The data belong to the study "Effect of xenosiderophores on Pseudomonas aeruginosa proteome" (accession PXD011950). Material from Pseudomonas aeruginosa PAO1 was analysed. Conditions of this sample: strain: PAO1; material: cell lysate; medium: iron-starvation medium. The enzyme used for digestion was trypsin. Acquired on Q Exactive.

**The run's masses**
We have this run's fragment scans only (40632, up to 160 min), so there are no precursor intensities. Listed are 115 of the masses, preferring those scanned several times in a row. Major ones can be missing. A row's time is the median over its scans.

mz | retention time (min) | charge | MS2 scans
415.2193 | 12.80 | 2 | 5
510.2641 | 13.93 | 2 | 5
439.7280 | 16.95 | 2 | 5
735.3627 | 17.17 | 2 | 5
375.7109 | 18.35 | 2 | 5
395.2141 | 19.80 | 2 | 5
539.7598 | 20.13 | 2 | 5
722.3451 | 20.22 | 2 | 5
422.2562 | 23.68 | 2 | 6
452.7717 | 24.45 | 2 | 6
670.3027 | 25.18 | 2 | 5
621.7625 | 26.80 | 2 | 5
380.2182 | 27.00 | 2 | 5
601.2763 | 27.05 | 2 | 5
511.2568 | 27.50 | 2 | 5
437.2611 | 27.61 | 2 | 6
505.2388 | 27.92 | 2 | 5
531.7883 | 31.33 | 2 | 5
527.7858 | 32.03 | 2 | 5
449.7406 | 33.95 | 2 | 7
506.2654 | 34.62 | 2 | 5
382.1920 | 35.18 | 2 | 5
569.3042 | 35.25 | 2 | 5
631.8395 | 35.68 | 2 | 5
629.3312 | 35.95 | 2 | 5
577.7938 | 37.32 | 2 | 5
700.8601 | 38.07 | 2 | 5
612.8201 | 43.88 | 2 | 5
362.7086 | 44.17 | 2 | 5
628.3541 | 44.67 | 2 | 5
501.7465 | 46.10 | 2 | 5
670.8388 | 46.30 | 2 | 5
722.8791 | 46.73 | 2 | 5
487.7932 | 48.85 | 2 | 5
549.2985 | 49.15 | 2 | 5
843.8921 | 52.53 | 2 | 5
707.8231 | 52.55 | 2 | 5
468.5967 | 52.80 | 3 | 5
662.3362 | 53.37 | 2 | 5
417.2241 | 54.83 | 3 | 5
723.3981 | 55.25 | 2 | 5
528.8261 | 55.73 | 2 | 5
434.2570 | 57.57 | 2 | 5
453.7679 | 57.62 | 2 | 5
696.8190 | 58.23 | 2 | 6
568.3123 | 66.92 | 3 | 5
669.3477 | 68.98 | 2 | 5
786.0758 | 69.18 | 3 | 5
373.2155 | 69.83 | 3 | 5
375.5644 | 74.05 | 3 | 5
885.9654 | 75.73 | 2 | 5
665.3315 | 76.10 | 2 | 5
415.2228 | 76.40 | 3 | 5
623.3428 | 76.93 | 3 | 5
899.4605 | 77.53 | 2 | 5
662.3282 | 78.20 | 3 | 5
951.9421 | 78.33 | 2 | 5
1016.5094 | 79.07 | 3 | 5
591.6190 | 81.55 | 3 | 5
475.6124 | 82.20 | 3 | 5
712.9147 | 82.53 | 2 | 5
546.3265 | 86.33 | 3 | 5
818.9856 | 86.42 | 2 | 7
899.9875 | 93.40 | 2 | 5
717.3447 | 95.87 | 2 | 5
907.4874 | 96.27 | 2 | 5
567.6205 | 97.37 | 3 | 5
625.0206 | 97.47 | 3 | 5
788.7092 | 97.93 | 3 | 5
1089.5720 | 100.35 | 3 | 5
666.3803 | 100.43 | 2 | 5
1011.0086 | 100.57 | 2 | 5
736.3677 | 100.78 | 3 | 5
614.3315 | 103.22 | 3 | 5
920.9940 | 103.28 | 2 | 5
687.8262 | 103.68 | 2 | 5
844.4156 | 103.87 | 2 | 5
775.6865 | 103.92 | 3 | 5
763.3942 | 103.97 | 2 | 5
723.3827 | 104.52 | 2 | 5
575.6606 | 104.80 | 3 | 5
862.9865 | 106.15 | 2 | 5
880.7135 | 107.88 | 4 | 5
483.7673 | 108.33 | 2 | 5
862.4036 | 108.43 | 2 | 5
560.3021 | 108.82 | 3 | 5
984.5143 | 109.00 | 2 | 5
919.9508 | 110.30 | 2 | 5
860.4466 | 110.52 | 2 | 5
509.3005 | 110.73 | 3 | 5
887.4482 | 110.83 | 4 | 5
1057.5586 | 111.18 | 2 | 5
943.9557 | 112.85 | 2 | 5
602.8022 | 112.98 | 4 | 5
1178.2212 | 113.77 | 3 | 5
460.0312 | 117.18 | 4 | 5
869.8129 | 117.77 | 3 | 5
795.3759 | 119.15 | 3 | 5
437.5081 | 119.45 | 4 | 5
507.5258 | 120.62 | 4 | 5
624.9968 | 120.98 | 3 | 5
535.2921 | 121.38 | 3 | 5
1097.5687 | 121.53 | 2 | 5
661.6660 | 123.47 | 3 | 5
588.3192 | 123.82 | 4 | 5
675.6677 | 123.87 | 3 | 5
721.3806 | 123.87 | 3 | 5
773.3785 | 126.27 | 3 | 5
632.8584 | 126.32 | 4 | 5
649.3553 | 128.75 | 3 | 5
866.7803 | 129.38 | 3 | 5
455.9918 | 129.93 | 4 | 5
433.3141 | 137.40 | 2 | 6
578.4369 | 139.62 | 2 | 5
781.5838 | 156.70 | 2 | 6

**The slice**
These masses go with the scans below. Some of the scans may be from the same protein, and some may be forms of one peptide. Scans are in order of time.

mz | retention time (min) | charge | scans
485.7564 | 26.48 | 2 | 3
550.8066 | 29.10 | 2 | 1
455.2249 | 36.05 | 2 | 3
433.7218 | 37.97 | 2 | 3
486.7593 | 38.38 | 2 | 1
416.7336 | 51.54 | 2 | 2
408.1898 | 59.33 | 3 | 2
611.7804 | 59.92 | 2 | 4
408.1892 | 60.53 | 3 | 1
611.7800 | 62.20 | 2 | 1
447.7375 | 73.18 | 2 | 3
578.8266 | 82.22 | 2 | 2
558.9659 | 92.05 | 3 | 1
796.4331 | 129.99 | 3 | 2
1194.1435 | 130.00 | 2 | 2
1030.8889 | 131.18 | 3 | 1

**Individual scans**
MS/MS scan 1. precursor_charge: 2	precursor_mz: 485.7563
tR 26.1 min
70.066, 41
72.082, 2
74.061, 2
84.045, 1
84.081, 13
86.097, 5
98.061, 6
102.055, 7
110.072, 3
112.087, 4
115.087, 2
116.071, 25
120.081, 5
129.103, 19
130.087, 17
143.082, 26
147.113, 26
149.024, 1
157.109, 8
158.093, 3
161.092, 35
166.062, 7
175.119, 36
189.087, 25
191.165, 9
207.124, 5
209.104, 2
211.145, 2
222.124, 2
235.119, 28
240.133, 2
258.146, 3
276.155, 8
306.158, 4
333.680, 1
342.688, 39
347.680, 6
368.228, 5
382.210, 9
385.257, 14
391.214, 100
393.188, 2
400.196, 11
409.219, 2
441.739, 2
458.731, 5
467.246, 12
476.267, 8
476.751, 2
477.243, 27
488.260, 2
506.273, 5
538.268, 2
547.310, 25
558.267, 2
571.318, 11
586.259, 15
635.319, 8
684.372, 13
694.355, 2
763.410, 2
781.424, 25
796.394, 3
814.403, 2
Interpretation: STPHASLEK as its M+1 isotope
P(correct): 0.90
Not ruled out: none close
Protein: Proline iminopeptidase (PA5080, Q9HUA3)
Matched peaks:
- y7^2, 391.21
- imm. P, 70.07
- y6^2, 342.69
- a2, 161.09
- int PH, 235.12
- y1, 147.11
- b2, 189.09
- y7, 781.42
- y5, 547.31
- y1-H2O, 129.10
- y1-NH3, 130.09
- y6, 684.37
- imm. K-NH3, 84.08
- y7-H2O^2, 382.21
- y4, 476.27
- int PHASLE, 635.32
- y2, 276.16
- imm. E, 102.06
- b7^2, 347.68
- int PH-CO, 207.12
- imm. L/I, 86.10
- int PHASL, 506.27
- int PHA, 306.16
- imm. H, 110.07
- a3, 258.15
- y7-H2O, 763.41
- int HASL, 409.22
- y8^2, 441.74
- imm. T, 74.06
- int HA, 209.10
- b7, 694.36
- int PHAS, 393.19
- y6-H2O^2, 333.68
- imm. E-H2O, 84.05
Likely also present: RQDGEPLR (2+, m/z 485.76): y1 175.12, y3 385.26, b3 400.20, y5 571.32, b5 586.26, b7 796.39, y7 814.40

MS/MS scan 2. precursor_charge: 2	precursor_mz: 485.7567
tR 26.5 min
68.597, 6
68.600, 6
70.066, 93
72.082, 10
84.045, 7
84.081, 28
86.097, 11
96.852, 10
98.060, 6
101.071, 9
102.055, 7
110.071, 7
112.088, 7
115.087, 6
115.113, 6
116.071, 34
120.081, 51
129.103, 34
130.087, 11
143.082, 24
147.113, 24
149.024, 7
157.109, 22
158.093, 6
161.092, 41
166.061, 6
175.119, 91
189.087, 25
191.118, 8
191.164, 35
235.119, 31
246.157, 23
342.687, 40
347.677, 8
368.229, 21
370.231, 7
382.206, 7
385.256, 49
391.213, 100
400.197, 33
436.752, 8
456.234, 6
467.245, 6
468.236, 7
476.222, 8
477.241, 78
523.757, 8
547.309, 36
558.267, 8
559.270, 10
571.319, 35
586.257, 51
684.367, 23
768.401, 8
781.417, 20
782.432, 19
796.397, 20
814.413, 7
Interpretation: RQDGEPLR
P(correct): 0.95
Not ruled out: none close
Protein: Pyoverdine synthetase D (pvdD, Q9I182)
Matched peaks:
- imm. P, 70.07
- y1, 175.12
- prec-NH3^2, 477.24
- b5, 586.26
- y3, 385.26
- y5, 571.32
- b3, 400.20
- y1-H2O, 157.11
- y3-NH3, 368.23
- b7, 796.40
- imm. L/I, 86.10
- imm. Q, 101.07
- a7, 768.40
- a5, 558.27
- y7, 814.41
- imm. R-NH3, 112.09
- imm. E, 102.06
- imm. E-H2O, 84.05
- y1-NH3, 158.09

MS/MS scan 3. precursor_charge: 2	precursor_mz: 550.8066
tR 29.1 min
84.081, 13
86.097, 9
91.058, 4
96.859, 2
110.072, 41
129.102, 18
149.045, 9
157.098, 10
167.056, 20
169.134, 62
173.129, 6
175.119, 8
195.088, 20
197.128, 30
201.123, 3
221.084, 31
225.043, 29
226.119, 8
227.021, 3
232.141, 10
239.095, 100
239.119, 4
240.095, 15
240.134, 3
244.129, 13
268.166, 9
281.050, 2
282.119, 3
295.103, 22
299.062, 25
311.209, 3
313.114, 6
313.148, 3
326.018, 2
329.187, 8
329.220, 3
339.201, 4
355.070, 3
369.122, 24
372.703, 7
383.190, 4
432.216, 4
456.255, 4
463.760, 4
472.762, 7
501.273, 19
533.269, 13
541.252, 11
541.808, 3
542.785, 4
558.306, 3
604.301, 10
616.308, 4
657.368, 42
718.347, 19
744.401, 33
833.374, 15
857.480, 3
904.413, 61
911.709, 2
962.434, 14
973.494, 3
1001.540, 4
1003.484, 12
Interpretation: VGSLSPQERK
P(correct): 0.99
Not ruled out: none close
Protein: Pyoverdine synthetase D (pvdD, Q9I182)
Matched peaks:
- y5, 657.37
- y6, 744.40
- y9^2, 501.27
- a2, 129.10
- b3, 244.13
- imm. K-NH3, 84.08
- b2, 157.10
- imm. L/I, 86.10
- b3-H2O, 226.12
- y5^2, 329.19
- y6^2, 372.70
- y8^2, 472.76
- y8-H2O^2, 463.76
- y9, 1001.54
- b4-H2O, 339.20
- y7, 857.48
- int SPQ, 313.15

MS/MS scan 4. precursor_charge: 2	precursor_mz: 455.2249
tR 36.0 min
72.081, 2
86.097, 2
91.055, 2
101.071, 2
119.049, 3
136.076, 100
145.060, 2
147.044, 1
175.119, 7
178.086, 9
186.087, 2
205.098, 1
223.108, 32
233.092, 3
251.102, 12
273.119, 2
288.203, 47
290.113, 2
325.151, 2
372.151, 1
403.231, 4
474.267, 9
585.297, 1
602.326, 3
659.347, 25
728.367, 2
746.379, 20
Interpretation: YSGQADIR
P(correct): 0.99
Not ruled out: none close
Protein: Pyoverdine synthetase D (pvdD, Q9I182)
Matched peaks:
- imm. Y, 136.08
- y2, 288.20
- a2, 223.11
- y6, 659.35
- y7, 746.38
- b2, 251.10
- y4, 474.27
- y1, 175.12
- y3, 403.23
- y5, 602.33
- b2-H2O, 233.09
- imm. Q, 101.07
- imm. L/I, 86.10
- b3-H2O, 290.11
- int GQ, 186.09
- int SGQ, 273.12
- int SG, 145.06
- y7-H2O, 728.37
- int GQAD, 372.15
- y5-NH3, 585.30

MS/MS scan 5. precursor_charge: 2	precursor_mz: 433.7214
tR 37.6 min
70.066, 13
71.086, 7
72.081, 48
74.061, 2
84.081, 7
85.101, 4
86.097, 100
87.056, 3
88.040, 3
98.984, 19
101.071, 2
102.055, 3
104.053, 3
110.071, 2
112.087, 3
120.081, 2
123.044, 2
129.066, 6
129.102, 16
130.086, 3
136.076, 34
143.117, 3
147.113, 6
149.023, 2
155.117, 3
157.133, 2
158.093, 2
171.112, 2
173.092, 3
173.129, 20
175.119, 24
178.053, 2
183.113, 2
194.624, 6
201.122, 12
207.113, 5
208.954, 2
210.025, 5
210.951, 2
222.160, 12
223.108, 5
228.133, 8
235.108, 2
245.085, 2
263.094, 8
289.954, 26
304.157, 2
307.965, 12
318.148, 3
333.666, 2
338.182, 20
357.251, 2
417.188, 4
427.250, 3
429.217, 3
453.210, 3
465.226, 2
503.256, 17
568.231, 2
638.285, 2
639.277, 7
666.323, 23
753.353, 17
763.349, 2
Interpretation: LSYAQER
P(correct): 0.95
Not ruled out: none close
Protein: Pyoverdine synthetase D (pvdD, Q9I182)
Matched peaks:
- imm. L/I, 86.10
- imm. Y, 136.08
- y1, 175.12
- y5, 666.32
- a2, 173.13
- y6, 753.35
- y4, 503.26
- b2, 201.12
- int YA-CO, 207.11
- imm. E, 102.06
- imm. R-NH3, 112.09
- int YA, 235.11
- b2-H2O, 183.11
- y5^2, 333.67
- y1-NH3, 158.09
- y2, 304.16
- imm. Q, 101.07

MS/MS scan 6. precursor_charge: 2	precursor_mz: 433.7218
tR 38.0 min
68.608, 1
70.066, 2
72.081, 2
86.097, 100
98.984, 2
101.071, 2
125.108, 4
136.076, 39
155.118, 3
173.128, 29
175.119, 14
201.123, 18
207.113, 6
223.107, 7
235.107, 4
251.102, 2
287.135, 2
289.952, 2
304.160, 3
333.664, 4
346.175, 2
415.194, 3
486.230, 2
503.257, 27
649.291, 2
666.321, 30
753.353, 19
Same precursor as scan 5 and at about the same time. Recurring here: that scan's b2, y1, y2, y4, y5, y5^2 and y6.
Interpretation: LSYAQER
P(correct): 0.99
Not ruled out: none close
Protein: Pyoverdine synthetase D (pvdD, Q9I182)
Matched peaks:
- imm. L/I, 86.10
- imm. Y, 136.08
- y5, 666.32
- a2, 173.13
- y4, 503.26
- y6, 753.35
- b2, 201.12
- y1, 175.12
- int SY-CO, 223.11
- int YA-CO, 207.11
- y5^2, 333.66
- int YA, 235.11
- y2, 304.16
- y3-NH3, 415.19
- y2-NH3, 287.14
- b3-H2O, 346.18
- imm. Q, 101.07
- y4-NH3, 486.23
- int SY, 251.10
- y5-NH3, 649.29

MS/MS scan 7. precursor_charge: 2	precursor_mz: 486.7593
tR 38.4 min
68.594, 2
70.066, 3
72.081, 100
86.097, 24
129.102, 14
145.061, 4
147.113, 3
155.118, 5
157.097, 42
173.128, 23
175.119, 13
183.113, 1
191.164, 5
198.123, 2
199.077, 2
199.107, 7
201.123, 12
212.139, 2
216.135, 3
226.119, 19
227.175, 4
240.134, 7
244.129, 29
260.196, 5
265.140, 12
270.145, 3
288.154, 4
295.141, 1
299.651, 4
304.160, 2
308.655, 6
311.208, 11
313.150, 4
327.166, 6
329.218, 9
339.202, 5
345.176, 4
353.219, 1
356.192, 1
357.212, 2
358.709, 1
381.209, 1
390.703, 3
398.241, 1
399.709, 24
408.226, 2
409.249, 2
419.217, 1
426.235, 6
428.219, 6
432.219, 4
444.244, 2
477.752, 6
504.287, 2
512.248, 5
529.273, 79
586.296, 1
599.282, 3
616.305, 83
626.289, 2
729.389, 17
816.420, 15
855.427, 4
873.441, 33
Relative to scan 3, this peptide measures about 128.09 Da lighter. The peaks in common include that scan's b2 and b3. Shifted by that mass, divided by the ion's charge: that scan's y5 to 529.27 (y4 here), y5^2 to 265.14 (y4^2 here), y6 to 616.31 (y5 here), y6^2 to 308.66 (y5^2 here), y7 to 729.39 (y6 here).
Interpretation: VGSLSPQER
P(correct): 0.99
Not ruled out: none close
Protein: Pyoverdine synthetase D (pvdD, Q9I182)
Matched peaks:
- imm. V, 72.08
- y5, 616.31
- y4, 529.27
- b2, 157.10
- y8, 873.44
- b3, 244.13
- imm. L/I, 86.10
- y7-H2O^2, 399.71
- int SL-CO, 173.13
- b3-H2O, 226.12
- y6, 729.39
- y7, 816.42
- a2, 129.10
- y1, 175.12
- y4^2, 265.14
- int SL, 201.12
- a4, 329.22
- y8-H2O^2, 428.22
- y5^2, 308.66
- prec-H2O^2, 477.75
- b5-H2O, 426.24
- y4-NH3, 512.25
- b4-H2O, 339.20
- y5-H2O^2, 299.65
- y3, 432.22
- int SPQ, 313.15
- y8-H2O, 855.43
- int SLS, 288.15
- int GSLS, 345.18
- int GS, 145.06
- imm. P, 70.07
- int SLS-H2O, 270.15
- a3, 216.14
- y5-NH3, 599.28
- b5, 444.24
- y2, 304.16
- b4, 357.21
- y6-H2O^2, 356.19
- int SL-H2O, 183.11
- int SPQ-H2O, 295.14

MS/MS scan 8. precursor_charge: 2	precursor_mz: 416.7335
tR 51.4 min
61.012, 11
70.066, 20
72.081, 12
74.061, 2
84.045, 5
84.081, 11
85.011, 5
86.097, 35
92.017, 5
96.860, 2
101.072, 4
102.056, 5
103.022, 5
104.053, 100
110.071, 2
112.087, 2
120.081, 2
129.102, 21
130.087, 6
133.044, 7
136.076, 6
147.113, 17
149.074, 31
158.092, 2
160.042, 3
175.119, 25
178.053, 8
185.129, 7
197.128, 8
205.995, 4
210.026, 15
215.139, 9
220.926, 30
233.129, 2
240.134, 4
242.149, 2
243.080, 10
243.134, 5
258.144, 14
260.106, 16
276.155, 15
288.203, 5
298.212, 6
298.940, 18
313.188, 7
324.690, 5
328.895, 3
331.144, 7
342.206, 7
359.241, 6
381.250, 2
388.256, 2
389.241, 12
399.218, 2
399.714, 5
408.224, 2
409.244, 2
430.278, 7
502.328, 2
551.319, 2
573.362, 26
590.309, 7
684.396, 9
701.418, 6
Interpretation: MQALIEK
P(correct): 0.99
Not ruled out: none close
Protein: Pyoverdine synthetase D (pvdD, Q9I182)
Matched peaks:
- imm. M, 104.05
- imm. L/I, 86.10
- y5, 573.36
- y1-H2O, 129.10
- y1, 147.11
- b2, 260.11
- y2, 276.16
- y2-H2O, 258.14
- y3, 389.24
- imm. K-NH3, 84.08
- b2-NH3, 243.08
- int IE-CO, 215.14
- y6-NH3, 684.40
- y6-H2O^2, 342.21
- int AL, 185.13
- int QAL, 313.19
- b3, 331.14
- int ALI, 298.21
- y6, 701.42
- y1-NH3, 130.09
- int IE, 243.13
- imm. E-H2O, 84.05
- imm. E, 102.06
- imm. Q, 101.07
- y4, 502.33
- prec-NH3^2, 408.22

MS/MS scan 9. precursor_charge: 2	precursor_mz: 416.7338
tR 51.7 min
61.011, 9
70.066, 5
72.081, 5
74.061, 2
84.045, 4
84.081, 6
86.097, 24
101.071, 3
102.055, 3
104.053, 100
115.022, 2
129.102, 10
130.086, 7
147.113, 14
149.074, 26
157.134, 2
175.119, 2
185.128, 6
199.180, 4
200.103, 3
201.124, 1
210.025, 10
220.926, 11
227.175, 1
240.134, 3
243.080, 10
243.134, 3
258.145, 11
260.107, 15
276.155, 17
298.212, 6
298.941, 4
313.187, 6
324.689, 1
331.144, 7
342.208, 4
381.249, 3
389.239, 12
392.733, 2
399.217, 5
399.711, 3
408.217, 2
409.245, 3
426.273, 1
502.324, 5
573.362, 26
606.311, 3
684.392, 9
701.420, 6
The same precursor as scan 8 and at about the same time. Shared peaks include that scan's b2, b3, y1, y2, y3, y4, y5 and y6.
Interpretation: MQALIEK
P(correct): 0.99
Not ruled out: none close
Protein: Pyoverdine synthetase D (pvdD, Q9I182)
Matched peaks:
- imm. M, 104.05
- y5, 573.36
- imm. L/I, 86.10
- y2, 276.16
- b2, 260.11
- y1, 147.11
- y3, 389.24
- y2-H2O, 258.15
- b2-NH3, 243.08
- y1-H2O, 129.10
- y6-NH3, 684.39
- b3, 331.14
- y1-NH3, 130.09
- imm. K-NH3, 84.08
- int AL, 185.13
- int QAL, 313.19
- y6, 701.42
- int ALI, 298.21
- y4, 502.32
- imm. E-H2O, 84.05
- int LI-CO, 199.18
- y6-H2O^2, 342.21
- imm. Q, 101.07
- int QA, 200.10
- int IE, 243.13
- imm. E, 102.06
- prec-NH3^2, 408.22
- int AL-CO, 157.13
- int QALI, 426.27
- int LI, 227.18

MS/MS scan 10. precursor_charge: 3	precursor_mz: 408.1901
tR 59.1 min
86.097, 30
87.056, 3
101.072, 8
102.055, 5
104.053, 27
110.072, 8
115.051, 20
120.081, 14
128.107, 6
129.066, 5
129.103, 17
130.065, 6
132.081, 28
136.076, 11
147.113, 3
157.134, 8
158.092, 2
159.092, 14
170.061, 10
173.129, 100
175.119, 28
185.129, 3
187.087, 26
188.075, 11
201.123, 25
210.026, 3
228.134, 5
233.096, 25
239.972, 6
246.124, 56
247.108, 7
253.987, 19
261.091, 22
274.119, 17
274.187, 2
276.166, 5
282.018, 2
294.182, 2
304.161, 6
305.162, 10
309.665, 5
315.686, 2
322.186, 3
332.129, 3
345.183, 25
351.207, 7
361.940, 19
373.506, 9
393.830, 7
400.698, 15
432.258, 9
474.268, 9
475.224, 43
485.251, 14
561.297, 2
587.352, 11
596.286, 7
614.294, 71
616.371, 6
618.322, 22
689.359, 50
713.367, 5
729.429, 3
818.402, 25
Interpretation: SWMEAGEKER
P(correct): 0.99
Not ruled out: none close
Protein: Pyoverdine synthetase D (pvdD, Q9I182)
Matched peaks:
- a2, 246.12
- y6, 689.36
- y8^2, 475.22
- y1, 175.12
- imm. M, 104.05
- y6^2, 345.18
- y7, 818.40
- y5, 618.32
- b2, 274.12
- y7-H2O^2, 400.70
- imm. W, 159.09
- y3, 432.26
- y2, 304.16
- y5^2, 309.67
- imm. E, 102.06
- int MEA, 332.13
- y1-NH3, 158.09
- y4, 561.30

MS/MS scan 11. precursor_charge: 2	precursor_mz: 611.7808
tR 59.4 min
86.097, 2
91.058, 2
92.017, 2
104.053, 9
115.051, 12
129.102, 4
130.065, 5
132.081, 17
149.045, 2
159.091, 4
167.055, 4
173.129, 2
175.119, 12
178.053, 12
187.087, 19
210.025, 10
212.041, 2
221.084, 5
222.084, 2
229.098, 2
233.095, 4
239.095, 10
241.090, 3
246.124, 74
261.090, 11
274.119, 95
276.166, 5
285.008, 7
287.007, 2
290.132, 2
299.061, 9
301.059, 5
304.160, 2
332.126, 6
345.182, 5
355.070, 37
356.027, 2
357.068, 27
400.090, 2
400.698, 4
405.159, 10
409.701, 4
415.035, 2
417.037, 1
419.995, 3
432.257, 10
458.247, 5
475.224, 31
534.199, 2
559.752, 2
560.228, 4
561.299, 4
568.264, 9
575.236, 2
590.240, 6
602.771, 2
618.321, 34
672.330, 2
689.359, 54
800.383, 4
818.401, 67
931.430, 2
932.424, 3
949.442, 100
Same neutral mass as scan 10, in a different charge state and at about the same time. Recurring here: that scan's y2, y3, y4, y5, y6, y6^2, y7 and y8^2.
Interpretation: SWMEAGEKER
P(correct): 0.99
Not ruled out: none close
Protein: Pyoverdine synthetase D (pvdD, Q9I182)
Matched peaks:
- y8, 949.44
- b2, 274.12
- a2, 246.12
- y7, 818.40
- y6, 689.36
- y5, 618.32
- y8^2, 475.22
- y1, 175.12
- int ME, 261.09
- b3, 405.16
- y3, 432.26
- y9^2, 568.26
- imm. M, 104.05
- int MEA, 332.13
- y6^2, 345.18
- y7-H2O, 800.38
- y7-H2O^2, 400.70
- imm. W, 159.09
- y4, 561.30
- y7^2, 409.70
- int ME-CO, 233.10
- prec-H2O^2, 602.77
- y2, 304.16
- y8-H2O, 931.43
- y9-NH3^2, 559.75
- y6-NH3, 672.33
- b4, 534.20

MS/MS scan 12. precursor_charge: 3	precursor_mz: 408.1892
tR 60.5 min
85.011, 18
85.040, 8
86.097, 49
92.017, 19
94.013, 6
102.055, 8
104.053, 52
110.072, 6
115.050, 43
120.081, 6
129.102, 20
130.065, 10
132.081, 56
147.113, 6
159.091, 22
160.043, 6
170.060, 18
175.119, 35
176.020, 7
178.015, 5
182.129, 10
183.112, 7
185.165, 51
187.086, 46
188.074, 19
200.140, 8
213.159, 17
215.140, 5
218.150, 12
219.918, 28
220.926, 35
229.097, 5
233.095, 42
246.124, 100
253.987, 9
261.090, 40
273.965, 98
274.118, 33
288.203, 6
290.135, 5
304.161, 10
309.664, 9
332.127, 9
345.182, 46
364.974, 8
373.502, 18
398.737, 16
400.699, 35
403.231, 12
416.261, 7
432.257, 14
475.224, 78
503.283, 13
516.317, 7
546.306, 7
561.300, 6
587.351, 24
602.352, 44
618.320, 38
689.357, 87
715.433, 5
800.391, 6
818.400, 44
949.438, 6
Same neutral mass as scan 11, in a different charge state. Shared peaks include scan 11's y3, y4, y5, y6, y6^2, y7, y8 and y8^2.
Interpretation: SWMEAGEKER
P(correct): 0.99
Not ruled out: none close
Protein: Pyoverdine synthetase D (pvdD, Q9I182)
Matched peaks:
- a2, 246.12
- y6, 689.36
- y8^2, 475.22
- imm. M, 104.05
- y6^2, 345.18
- y7, 818.40
- int ME-CO, 233.10
- int ME, 261.09
- y5, 618.32
- y1, 175.12
- y7-H2O^2, 400.70
- b2, 274.12
- imm. W, 159.09
- y3, 432.26
- y2, 304.16
- y5^2, 309.66
- int MEA, 332.13
- imm. E, 102.06
- y4, 561.30
- y8, 949.44
- y7-H2O, 800.39

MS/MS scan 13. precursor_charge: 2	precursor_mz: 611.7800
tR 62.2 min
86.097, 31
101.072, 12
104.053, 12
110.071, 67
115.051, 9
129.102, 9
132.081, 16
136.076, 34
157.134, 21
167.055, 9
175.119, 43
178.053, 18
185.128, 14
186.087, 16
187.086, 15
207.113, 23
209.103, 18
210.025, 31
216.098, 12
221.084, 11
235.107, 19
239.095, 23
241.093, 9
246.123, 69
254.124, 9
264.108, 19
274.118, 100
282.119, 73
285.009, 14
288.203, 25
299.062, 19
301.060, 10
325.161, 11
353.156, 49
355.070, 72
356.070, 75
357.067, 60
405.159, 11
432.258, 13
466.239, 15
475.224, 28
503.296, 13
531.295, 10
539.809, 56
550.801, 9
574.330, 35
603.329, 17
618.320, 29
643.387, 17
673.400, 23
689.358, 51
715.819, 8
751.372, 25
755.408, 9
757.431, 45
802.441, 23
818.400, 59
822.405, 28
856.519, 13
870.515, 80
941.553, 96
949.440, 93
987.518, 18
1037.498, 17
Same neutral mass as scan 12, at another charge, but 2 min later. The peaks in common include scan 12's b2, y1, y3, y5, y6, y7, y8 and y8^2.
Interpretation: SWMEAGEKER
P(correct): 0.99
Not ruled out: none close
Protein: Pyoverdine synthetase D (pvdD, Q9I182)
Matched peaks:
- b2, 274.12
- y8, 949.44
- a2, 246.12
- y7, 818.40
- y6, 689.36
- y1, 175.12
- y5, 618.32
- y8^2, 475.22
- y3, 432.26
- imm. M, 104.05
- b3, 405.16
Likely also present: SGHALNNQLLR (2+, m/z 611.84): b3 282.12, y2 288.20, b4 353.16, b5 466.24, y5 643.39, y6 757.43, y7 870.52, y8 941.55

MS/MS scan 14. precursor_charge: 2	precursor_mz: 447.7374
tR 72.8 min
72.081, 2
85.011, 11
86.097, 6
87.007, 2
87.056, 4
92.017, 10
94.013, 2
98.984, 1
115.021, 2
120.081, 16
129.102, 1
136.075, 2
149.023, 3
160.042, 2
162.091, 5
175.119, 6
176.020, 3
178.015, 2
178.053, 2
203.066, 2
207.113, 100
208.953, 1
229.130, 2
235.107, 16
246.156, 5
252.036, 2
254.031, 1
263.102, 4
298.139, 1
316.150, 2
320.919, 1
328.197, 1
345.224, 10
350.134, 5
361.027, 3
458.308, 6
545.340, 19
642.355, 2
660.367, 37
Interpretation: SFDSLVAR
P(correct): 0.99
Not ruled out: none close
Protein: Pyoverdine synthetase D (pvdD, Q9I182)
Matched peaks:
- a2, 207.11
- y6, 660.37
- y5, 545.34
- b2, 235.11
- imm. F, 120.08
- y3, 345.22
- y1, 175.12
- imm. L/I, 86.10
- y4, 458.31
- y2, 246.16
- b3, 350.13
- int FD, 263.10
- y6-H2O, 642.36
- y2-NH3, 229.13
- int DSL, 316.15
- imm. V, 72.08
- int DS, 203.07
- int DSL-H2O, 298.14
- y3-NH3, 328.20

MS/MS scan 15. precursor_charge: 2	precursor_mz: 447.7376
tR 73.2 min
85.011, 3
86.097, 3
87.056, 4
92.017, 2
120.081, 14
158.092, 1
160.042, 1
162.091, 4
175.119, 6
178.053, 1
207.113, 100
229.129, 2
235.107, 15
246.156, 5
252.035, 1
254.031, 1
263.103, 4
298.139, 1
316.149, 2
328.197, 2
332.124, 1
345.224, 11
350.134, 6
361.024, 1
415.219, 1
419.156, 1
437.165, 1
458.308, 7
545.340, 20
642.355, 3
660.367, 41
Same precursor as scan 14 and at about the same time. Recurring here: scan 14's b2, b3, y1, y2, y3, y4, y5 and y6.
Interpretation: SFDSLVAR
P(correct): 0.99
Not ruled out: none close
Protein: Pyoverdine synthetase D (pvdD, Q9I182)
Matched peaks:
- a2, 207.11
- y6, 660.37
- y5, 545.34
- b2, 235.11
- imm. F, 120.08
- y3, 345.22
- y4, 458.31
- y1, 175.12
- b3, 350.13
- y2, 246.16
- int FD, 263.10
- y6-H2O, 642.36
- imm. L/I, 86.10
- y2-NH3, 229.13
- int DSL, 316.15
- y3-NH3, 328.20
- int DSLV, 415.22
- int DSL-H2O, 298.14
- b4-H2O, 419.16
- y1-NH3, 158.09
- b4, 437.17
- b3-H2O, 332.12

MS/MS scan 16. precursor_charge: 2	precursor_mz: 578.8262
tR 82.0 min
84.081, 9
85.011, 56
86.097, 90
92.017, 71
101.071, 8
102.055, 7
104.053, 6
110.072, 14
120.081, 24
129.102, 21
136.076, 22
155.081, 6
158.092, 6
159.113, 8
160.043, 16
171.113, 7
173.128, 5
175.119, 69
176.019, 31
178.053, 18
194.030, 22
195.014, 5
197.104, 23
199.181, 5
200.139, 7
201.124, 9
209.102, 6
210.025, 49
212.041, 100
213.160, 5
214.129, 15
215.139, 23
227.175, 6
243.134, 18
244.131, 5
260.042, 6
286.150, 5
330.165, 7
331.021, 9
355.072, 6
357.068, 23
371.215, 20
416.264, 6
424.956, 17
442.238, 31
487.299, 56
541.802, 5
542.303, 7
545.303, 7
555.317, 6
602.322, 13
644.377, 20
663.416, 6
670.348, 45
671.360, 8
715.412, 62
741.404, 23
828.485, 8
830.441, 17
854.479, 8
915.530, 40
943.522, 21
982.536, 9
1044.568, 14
Interpretation: GRLDLDALQR
P(correct): 0.99
Not ruled out: none close
Protein: Pyoverdine synthetase D (pvdD, Q9I182)
Matched peaks:
- imm. L/I, 86.10
- y1, 175.12
- y6, 715.41
- y4, 487.30
- b6, 670.35
- b4, 442.24
- b2-NH3, 197.10
- y8, 943.52
- y7, 830.44
- b2, 214.13
- y5, 602.32
- b9, 982.54
- b8, 854.48
- imm. Q, 101.07
- y9-NH3^2+i, 542.30
- y1-NH3, 158.09
- y3, 416.26
- b5, 555.32
- y9-NH3^2, 541.80
- y2-NH3, 286.15
Likely also present: IESLAVEQLR (2+, m/z 579.33): b2 243.13, b3 330.17, y4 545.30, y5 644.38, y8 915.53, y9 1044.57

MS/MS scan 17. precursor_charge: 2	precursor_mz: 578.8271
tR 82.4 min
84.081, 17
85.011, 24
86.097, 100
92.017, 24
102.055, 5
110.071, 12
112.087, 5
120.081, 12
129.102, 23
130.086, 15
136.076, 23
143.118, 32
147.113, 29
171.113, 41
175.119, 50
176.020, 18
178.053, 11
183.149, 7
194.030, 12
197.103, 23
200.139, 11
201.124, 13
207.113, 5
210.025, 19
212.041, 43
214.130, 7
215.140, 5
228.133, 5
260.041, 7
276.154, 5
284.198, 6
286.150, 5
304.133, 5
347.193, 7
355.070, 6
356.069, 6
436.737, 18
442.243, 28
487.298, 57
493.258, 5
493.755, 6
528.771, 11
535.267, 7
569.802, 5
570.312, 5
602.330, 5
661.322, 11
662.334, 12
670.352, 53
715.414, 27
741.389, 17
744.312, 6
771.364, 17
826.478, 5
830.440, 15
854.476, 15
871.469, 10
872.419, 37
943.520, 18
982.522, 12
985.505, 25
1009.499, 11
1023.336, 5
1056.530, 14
Same precursor as scan 16 and at about the same time. Shared peaks include scan 16's b8, b9, y1, y4, y5, y6, y7 and y8.
Interpretation: GRLDLDALQR
P(correct): 0.99
Not ruled out: none close
Protein: Pyoverdine synthetase D (pvdD, Q9I182)
Matched peaks:
- imm. L/I, 86.10
- y4, 487.30
- b6, 670.35
- y1, 175.12
- b4, 442.24
- y6, 715.41
- b2-NH3, 197.10
- y8, 943.52
- b7, 741.39
- y7, 830.44
- b8, 854.48
- b9, 982.52
- b2, 214.13
- imm. R-NH3, 112.09
- prec-NH3^2, 570.31
- a8, 826.48
- y2-NH3, 286.15
- y5, 602.33

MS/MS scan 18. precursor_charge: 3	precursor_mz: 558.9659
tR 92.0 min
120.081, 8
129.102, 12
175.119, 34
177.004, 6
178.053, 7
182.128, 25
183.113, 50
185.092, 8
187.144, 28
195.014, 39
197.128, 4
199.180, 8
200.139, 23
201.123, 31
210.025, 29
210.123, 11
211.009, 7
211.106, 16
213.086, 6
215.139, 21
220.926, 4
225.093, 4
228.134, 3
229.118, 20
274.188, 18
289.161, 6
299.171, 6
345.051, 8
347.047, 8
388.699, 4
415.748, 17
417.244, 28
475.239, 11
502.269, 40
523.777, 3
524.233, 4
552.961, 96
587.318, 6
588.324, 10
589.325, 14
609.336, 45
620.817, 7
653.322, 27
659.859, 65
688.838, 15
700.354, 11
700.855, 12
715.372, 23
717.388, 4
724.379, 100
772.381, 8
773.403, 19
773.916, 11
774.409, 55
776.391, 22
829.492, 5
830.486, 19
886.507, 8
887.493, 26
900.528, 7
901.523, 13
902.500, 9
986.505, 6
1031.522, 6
Interpretation: QVETTIARPFDLER
P(correct): 0.99
Not ruled out: none close
Protein: Pyoverdine synthetase D (pvdD, Q9I182)
Matched peaks:
- y12^2, 724.38
- prec-H2O^3, 552.96
- y11^2, 659.86
- y10^2, 609.34
- y8^2, 502.27
- y1, 175.12
- int VE-CO, 201.12
- y3, 417.24
- int TI-CO, 187.14
- y12-H2O^2, 715.37
- a2, 200.14
- y6, 776.39
- int TI, 215.14
- int VE, 229.12
- b2-NH3, 211.11
- b2-H2O, 210.12
- y13^2, 773.92
- imm. F, 120.08
- b11-H2O^2, 620.82
- y8-NH3, 986.51
- y6^2, 388.70
- int TI-H2O, 197.13
- b2, 228.13

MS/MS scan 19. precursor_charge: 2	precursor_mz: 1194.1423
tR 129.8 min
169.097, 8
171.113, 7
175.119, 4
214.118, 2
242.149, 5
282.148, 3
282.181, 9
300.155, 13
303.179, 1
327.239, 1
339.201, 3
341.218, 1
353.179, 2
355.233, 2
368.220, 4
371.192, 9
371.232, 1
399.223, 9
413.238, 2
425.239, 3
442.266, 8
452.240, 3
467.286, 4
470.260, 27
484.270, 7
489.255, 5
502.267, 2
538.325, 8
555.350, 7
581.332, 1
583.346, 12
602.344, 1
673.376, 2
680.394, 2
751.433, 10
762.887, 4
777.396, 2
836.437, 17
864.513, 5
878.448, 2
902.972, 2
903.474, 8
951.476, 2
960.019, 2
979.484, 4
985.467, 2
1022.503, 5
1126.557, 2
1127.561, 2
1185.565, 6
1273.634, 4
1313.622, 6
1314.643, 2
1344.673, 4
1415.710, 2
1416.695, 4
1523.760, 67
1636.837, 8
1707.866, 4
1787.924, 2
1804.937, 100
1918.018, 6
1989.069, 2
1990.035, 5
Interpretation: GLEVALPALPIQYADYALWQR
P(correct): 0.99
Not ruled out: none close
Protein: Pyoverdine synthetase D (pvdD, Q9I182)
Matched peaks:
- y15, 1804.94
- y12, 1523.76
- b5, 470.26
- y6, 836.44
- b3, 300.16
- b6, 583.35
- b8, 751.43
- b4, 399.22
- int ALP, 282.18
- a5, 442.27
- y13, 1636.84
- int PA, 169.10
- b2, 171.11
- a6, 555.35
- y16, 1918.02
- y9, 1185.57
- y10, 1313.62
- y3, 489.26
- y8, 1022.50
- b9, 864.51
- int IQ, 242.15
- y14, 1707.87
- y1, 175.12
- int PIQ, 339.20
- b3-H2O, 282.15
- b7, 680.39
- y7, 951.48
- y5, 673.38
- y15^2, 902.97
- y17, 1989.07
- int LEVA, 413.24
- y15-NH3, 1787.92
- int PIQY, 502.27
- y2, 303.18
- y4, 602.34

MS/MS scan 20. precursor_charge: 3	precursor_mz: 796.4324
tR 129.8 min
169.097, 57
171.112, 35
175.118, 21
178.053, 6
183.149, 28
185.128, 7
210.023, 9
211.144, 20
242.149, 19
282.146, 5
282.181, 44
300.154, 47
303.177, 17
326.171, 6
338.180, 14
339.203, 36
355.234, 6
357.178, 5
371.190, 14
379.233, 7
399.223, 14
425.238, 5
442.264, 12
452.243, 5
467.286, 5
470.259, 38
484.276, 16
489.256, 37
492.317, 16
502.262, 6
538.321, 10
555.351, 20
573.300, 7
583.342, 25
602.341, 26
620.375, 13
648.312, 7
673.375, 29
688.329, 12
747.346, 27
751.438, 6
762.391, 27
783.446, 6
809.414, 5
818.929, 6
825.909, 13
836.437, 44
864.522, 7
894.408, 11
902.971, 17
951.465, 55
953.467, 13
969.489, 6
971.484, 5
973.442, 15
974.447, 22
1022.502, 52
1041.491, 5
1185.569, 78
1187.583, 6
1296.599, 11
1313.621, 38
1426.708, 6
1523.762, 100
Same neutral mass as scan 19, at another charge and at about the same time. Shared peaks include scan 19's y5, y6, y7, y8, y9, y10, y12 and y15^2.
Interpretation: GLEVALPALPIQYADYALWQR
P(correct): 0.99
Not ruled out: none close
Protein: Pyoverdine synthetase D (pvdD, Q9I182)
Matched peaks:
- y12, 1523.76
- y9, 1185.57
- int PA, 169.10
- y7, 951.47
- y8, 1022.50
- b3, 300.15
- y6, 836.44
- int ALP, 282.18
- b5, 470.26
- y10, 1313.62
- y3, 489.26
- int PIQ, 339.20
- b2, 171.11
- y5, 673.38
- int LP-CO, 183.15
- y12^2, 762.39
- y4, 602.34
- b6, 583.34
- y1, 175.12
- int LP, 211.14
- a6, 555.35
- int IQ, 242.15
- y15^2, 902.97
- y2, 303.18
- int PALPI, 492.32
- b4, 399.22
- int PALPIQ, 620.38
- a5, 442.26
- int PIQYAD, 688.33
- y10-NH3, 1296.60
- b9, 864.52
- int AL, 185.13
- int PALP, 379.23
- int PIQYA, 573.30
- y10-H2O^2, 648.31
- y11, 1426.71
- b8, 751.44
- int PIQY, 502.26
- y13^2, 818.93
- b3-H2O, 282.15

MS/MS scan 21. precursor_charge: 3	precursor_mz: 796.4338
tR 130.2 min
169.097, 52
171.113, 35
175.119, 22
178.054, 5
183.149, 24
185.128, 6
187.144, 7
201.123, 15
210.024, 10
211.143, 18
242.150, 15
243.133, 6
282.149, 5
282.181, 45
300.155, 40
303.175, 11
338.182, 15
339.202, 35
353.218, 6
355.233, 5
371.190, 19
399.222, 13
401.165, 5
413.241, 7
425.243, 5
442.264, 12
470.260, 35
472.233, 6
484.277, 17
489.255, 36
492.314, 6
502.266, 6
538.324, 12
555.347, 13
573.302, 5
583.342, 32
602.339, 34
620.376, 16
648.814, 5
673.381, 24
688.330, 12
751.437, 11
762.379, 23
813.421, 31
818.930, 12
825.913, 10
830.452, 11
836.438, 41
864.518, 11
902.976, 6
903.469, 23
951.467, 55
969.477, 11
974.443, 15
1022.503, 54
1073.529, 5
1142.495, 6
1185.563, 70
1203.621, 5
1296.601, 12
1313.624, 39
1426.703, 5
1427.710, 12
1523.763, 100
The same precursor as scan 20 and at about the same time. Shared peaks include that scan's y8, y9, y10, y11, y12, y12^2, y13^2 and y15^2.
Interpretation: GLEVALPALPIQYADYALWQR
P(correct): 0.99
Not ruled out: none close
Protein: Pyoverdine synthetase D (pvdD, Q9I182)
Matched peaks:
- y12, 1523.76
- y9, 1185.56
- y7, 951.47
- y8, 1022.50
- int PA, 169.10
- int ALP, 282.18
- y6, 836.44
- b3, 300.16
- y10, 1313.62
- y3, 489.26
- b5, 470.26
- int PIQ, 339.20
- b2, 171.11
- y4, 602.34
- b6, 583.34
- int LP-CO, 183.15
- y5, 673.38
- y12^2, 762.38
- y1, 175.12
- int LP, 211.14
- int PALPIQ, 620.38
- int IQ, 242.15
- a6, 555.35
- b4, 399.22
- y13^2, 818.93
- y10-NH3, 1296.60
- int PIQYAD, 688.33
- a5, 442.26
- b8, 751.44
- b9, 864.52
- y2, 303.18
- int LEVA, 413.24
- int AL, 185.13
- int PALPI, 492.31
- int ALPA, 353.22
- y15^2, 902.98
- int LE, 243.13
- y3-NH3, 472.23
- int PIQY, 502.27
- int PIQYA, 573.30
- y11, 1426.70
- b3-H2O, 282.15

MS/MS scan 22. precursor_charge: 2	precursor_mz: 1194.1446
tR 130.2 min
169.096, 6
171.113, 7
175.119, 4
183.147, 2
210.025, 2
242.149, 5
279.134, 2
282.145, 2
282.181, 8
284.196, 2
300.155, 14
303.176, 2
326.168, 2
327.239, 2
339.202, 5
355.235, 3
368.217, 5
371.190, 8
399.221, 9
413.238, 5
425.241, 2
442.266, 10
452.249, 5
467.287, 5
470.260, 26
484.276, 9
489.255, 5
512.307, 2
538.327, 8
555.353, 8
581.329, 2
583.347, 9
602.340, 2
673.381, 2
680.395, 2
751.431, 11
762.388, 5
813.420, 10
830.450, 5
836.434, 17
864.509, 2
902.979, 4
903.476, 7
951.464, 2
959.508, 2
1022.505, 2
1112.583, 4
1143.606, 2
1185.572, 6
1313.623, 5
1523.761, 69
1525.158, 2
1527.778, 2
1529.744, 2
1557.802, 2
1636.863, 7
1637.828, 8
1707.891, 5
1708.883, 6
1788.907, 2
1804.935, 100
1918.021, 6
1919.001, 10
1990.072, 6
Same neutral mass as scan 20, in a different charge state and at about the same time. Recurring here: scan 20's y6, y7, y8, y9, y10, y12, y12^2 and y15^2.
Interpretation: GLEVALPALPIQYADYALWQR
P(correct): 0.99
Not ruled out: none close
Protein: Pyoverdine synthetase D (pvdD, Q9I182)
Matched peaks:
- y15, 1804.94
- y12, 1523.76
- b5, 470.26
- y6, 836.43
- b3, 300.16
- b8, 751.43
- a5, 442.27
- b6, 583.35
- b4, 399.22
- a6, 555.35
- int ALP, 282.18
- y13, 1636.86
- y15^2+i, 903.48
- b2, 171.11
- y16, 1918.02
- y14+i, 1708.88
- int PA, 169.10
- y9, 1185.57
- y10, 1313.62
- y3, 489.26
- int LEVA, 413.24
- b5-H2O, 452.25
- y12^2, 762.39
- int IQ, 242.15
- int PIQ, 339.20
- y14, 1707.89
- y15^2, 902.98
- y1, 175.12
- int VAL, 284.20
- b9, 864.51
- y2, 303.18
- y5, 673.38
- b7, 680.40
- y4, 602.34
- y16^2, 959.51
- y8, 1022.51
- y7, 951.46
- b3-H2O, 282.15

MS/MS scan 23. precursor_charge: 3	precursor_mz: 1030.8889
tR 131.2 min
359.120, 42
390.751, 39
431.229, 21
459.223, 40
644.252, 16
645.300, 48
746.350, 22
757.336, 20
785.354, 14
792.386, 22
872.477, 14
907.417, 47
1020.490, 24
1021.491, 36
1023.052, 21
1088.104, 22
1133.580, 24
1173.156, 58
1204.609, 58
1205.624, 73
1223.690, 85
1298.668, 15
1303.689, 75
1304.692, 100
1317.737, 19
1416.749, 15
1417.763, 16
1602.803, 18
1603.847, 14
Interpretation: [-17.0265]-QLAYWTGLLGGEQPVLELPFDRPRPVR
P(correct): 0.60
Not ruled out: something unlisted, 0.40
Protein: Pyoverdine synthetase D (pvdD, Q9I182), if the peptide is right
Matched peaks:
- y22^2, 1223.69
- y21^2, 1173.16
- b5, 645.30
- b4, 459.22
- y6^2, 390.75
- b6, 746.35
- y19^2, 1088.10
- a4, 431.23
- y18-NH3^2, 1023.05
- b7-H2O, 785.35

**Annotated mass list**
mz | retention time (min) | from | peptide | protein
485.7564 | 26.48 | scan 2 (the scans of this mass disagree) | RQDGEPLR | pvdD
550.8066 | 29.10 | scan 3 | VGSLSPQERK | pvdD
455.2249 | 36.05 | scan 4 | YSGQADIR | pvdD
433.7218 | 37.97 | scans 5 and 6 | LSYAQER | pvdD
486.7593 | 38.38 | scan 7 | VGSLSPQER | pvdD
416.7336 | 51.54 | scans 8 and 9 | MQALIEK | pvdD
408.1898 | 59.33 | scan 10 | SWMEAGEKER | pvdD
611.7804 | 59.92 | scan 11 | SWMEAGEKER | pvdD
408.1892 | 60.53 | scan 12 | SWMEAGEKER | pvdD
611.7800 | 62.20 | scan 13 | SWMEAGEKER | pvdD
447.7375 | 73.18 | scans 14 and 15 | SFDSLVAR | pvdD
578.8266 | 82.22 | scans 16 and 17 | GRLDLDALQR | pvdD
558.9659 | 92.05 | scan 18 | QVETTIARPFDLER | pvdD
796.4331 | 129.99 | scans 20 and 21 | GLEVALPALPIQYADYALWQR | pvdD
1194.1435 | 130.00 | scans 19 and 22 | GLEVALPALPIQYADYALWQR | pvdD
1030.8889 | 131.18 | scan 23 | [-17.0265]-QLAYWTGLLGGEQPVLELPFDRPRPVR (uncertain) | pvdD, if the peptide is right

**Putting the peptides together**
- Scans 2, 3, 4, 5, 6, 7, 8, 9, 10, 11, 12, 13, 14, 15, 16, 17, 18, 19, 20, 21 and 22: 11 peptides of Pyoverdine synthetase D (pvdD, Q9I182). These scans cover residues 1-17, 39-53, 77-94, 137-150, 199-229 and 302-309 of its 2448 residues. Scan 23 may belong here too.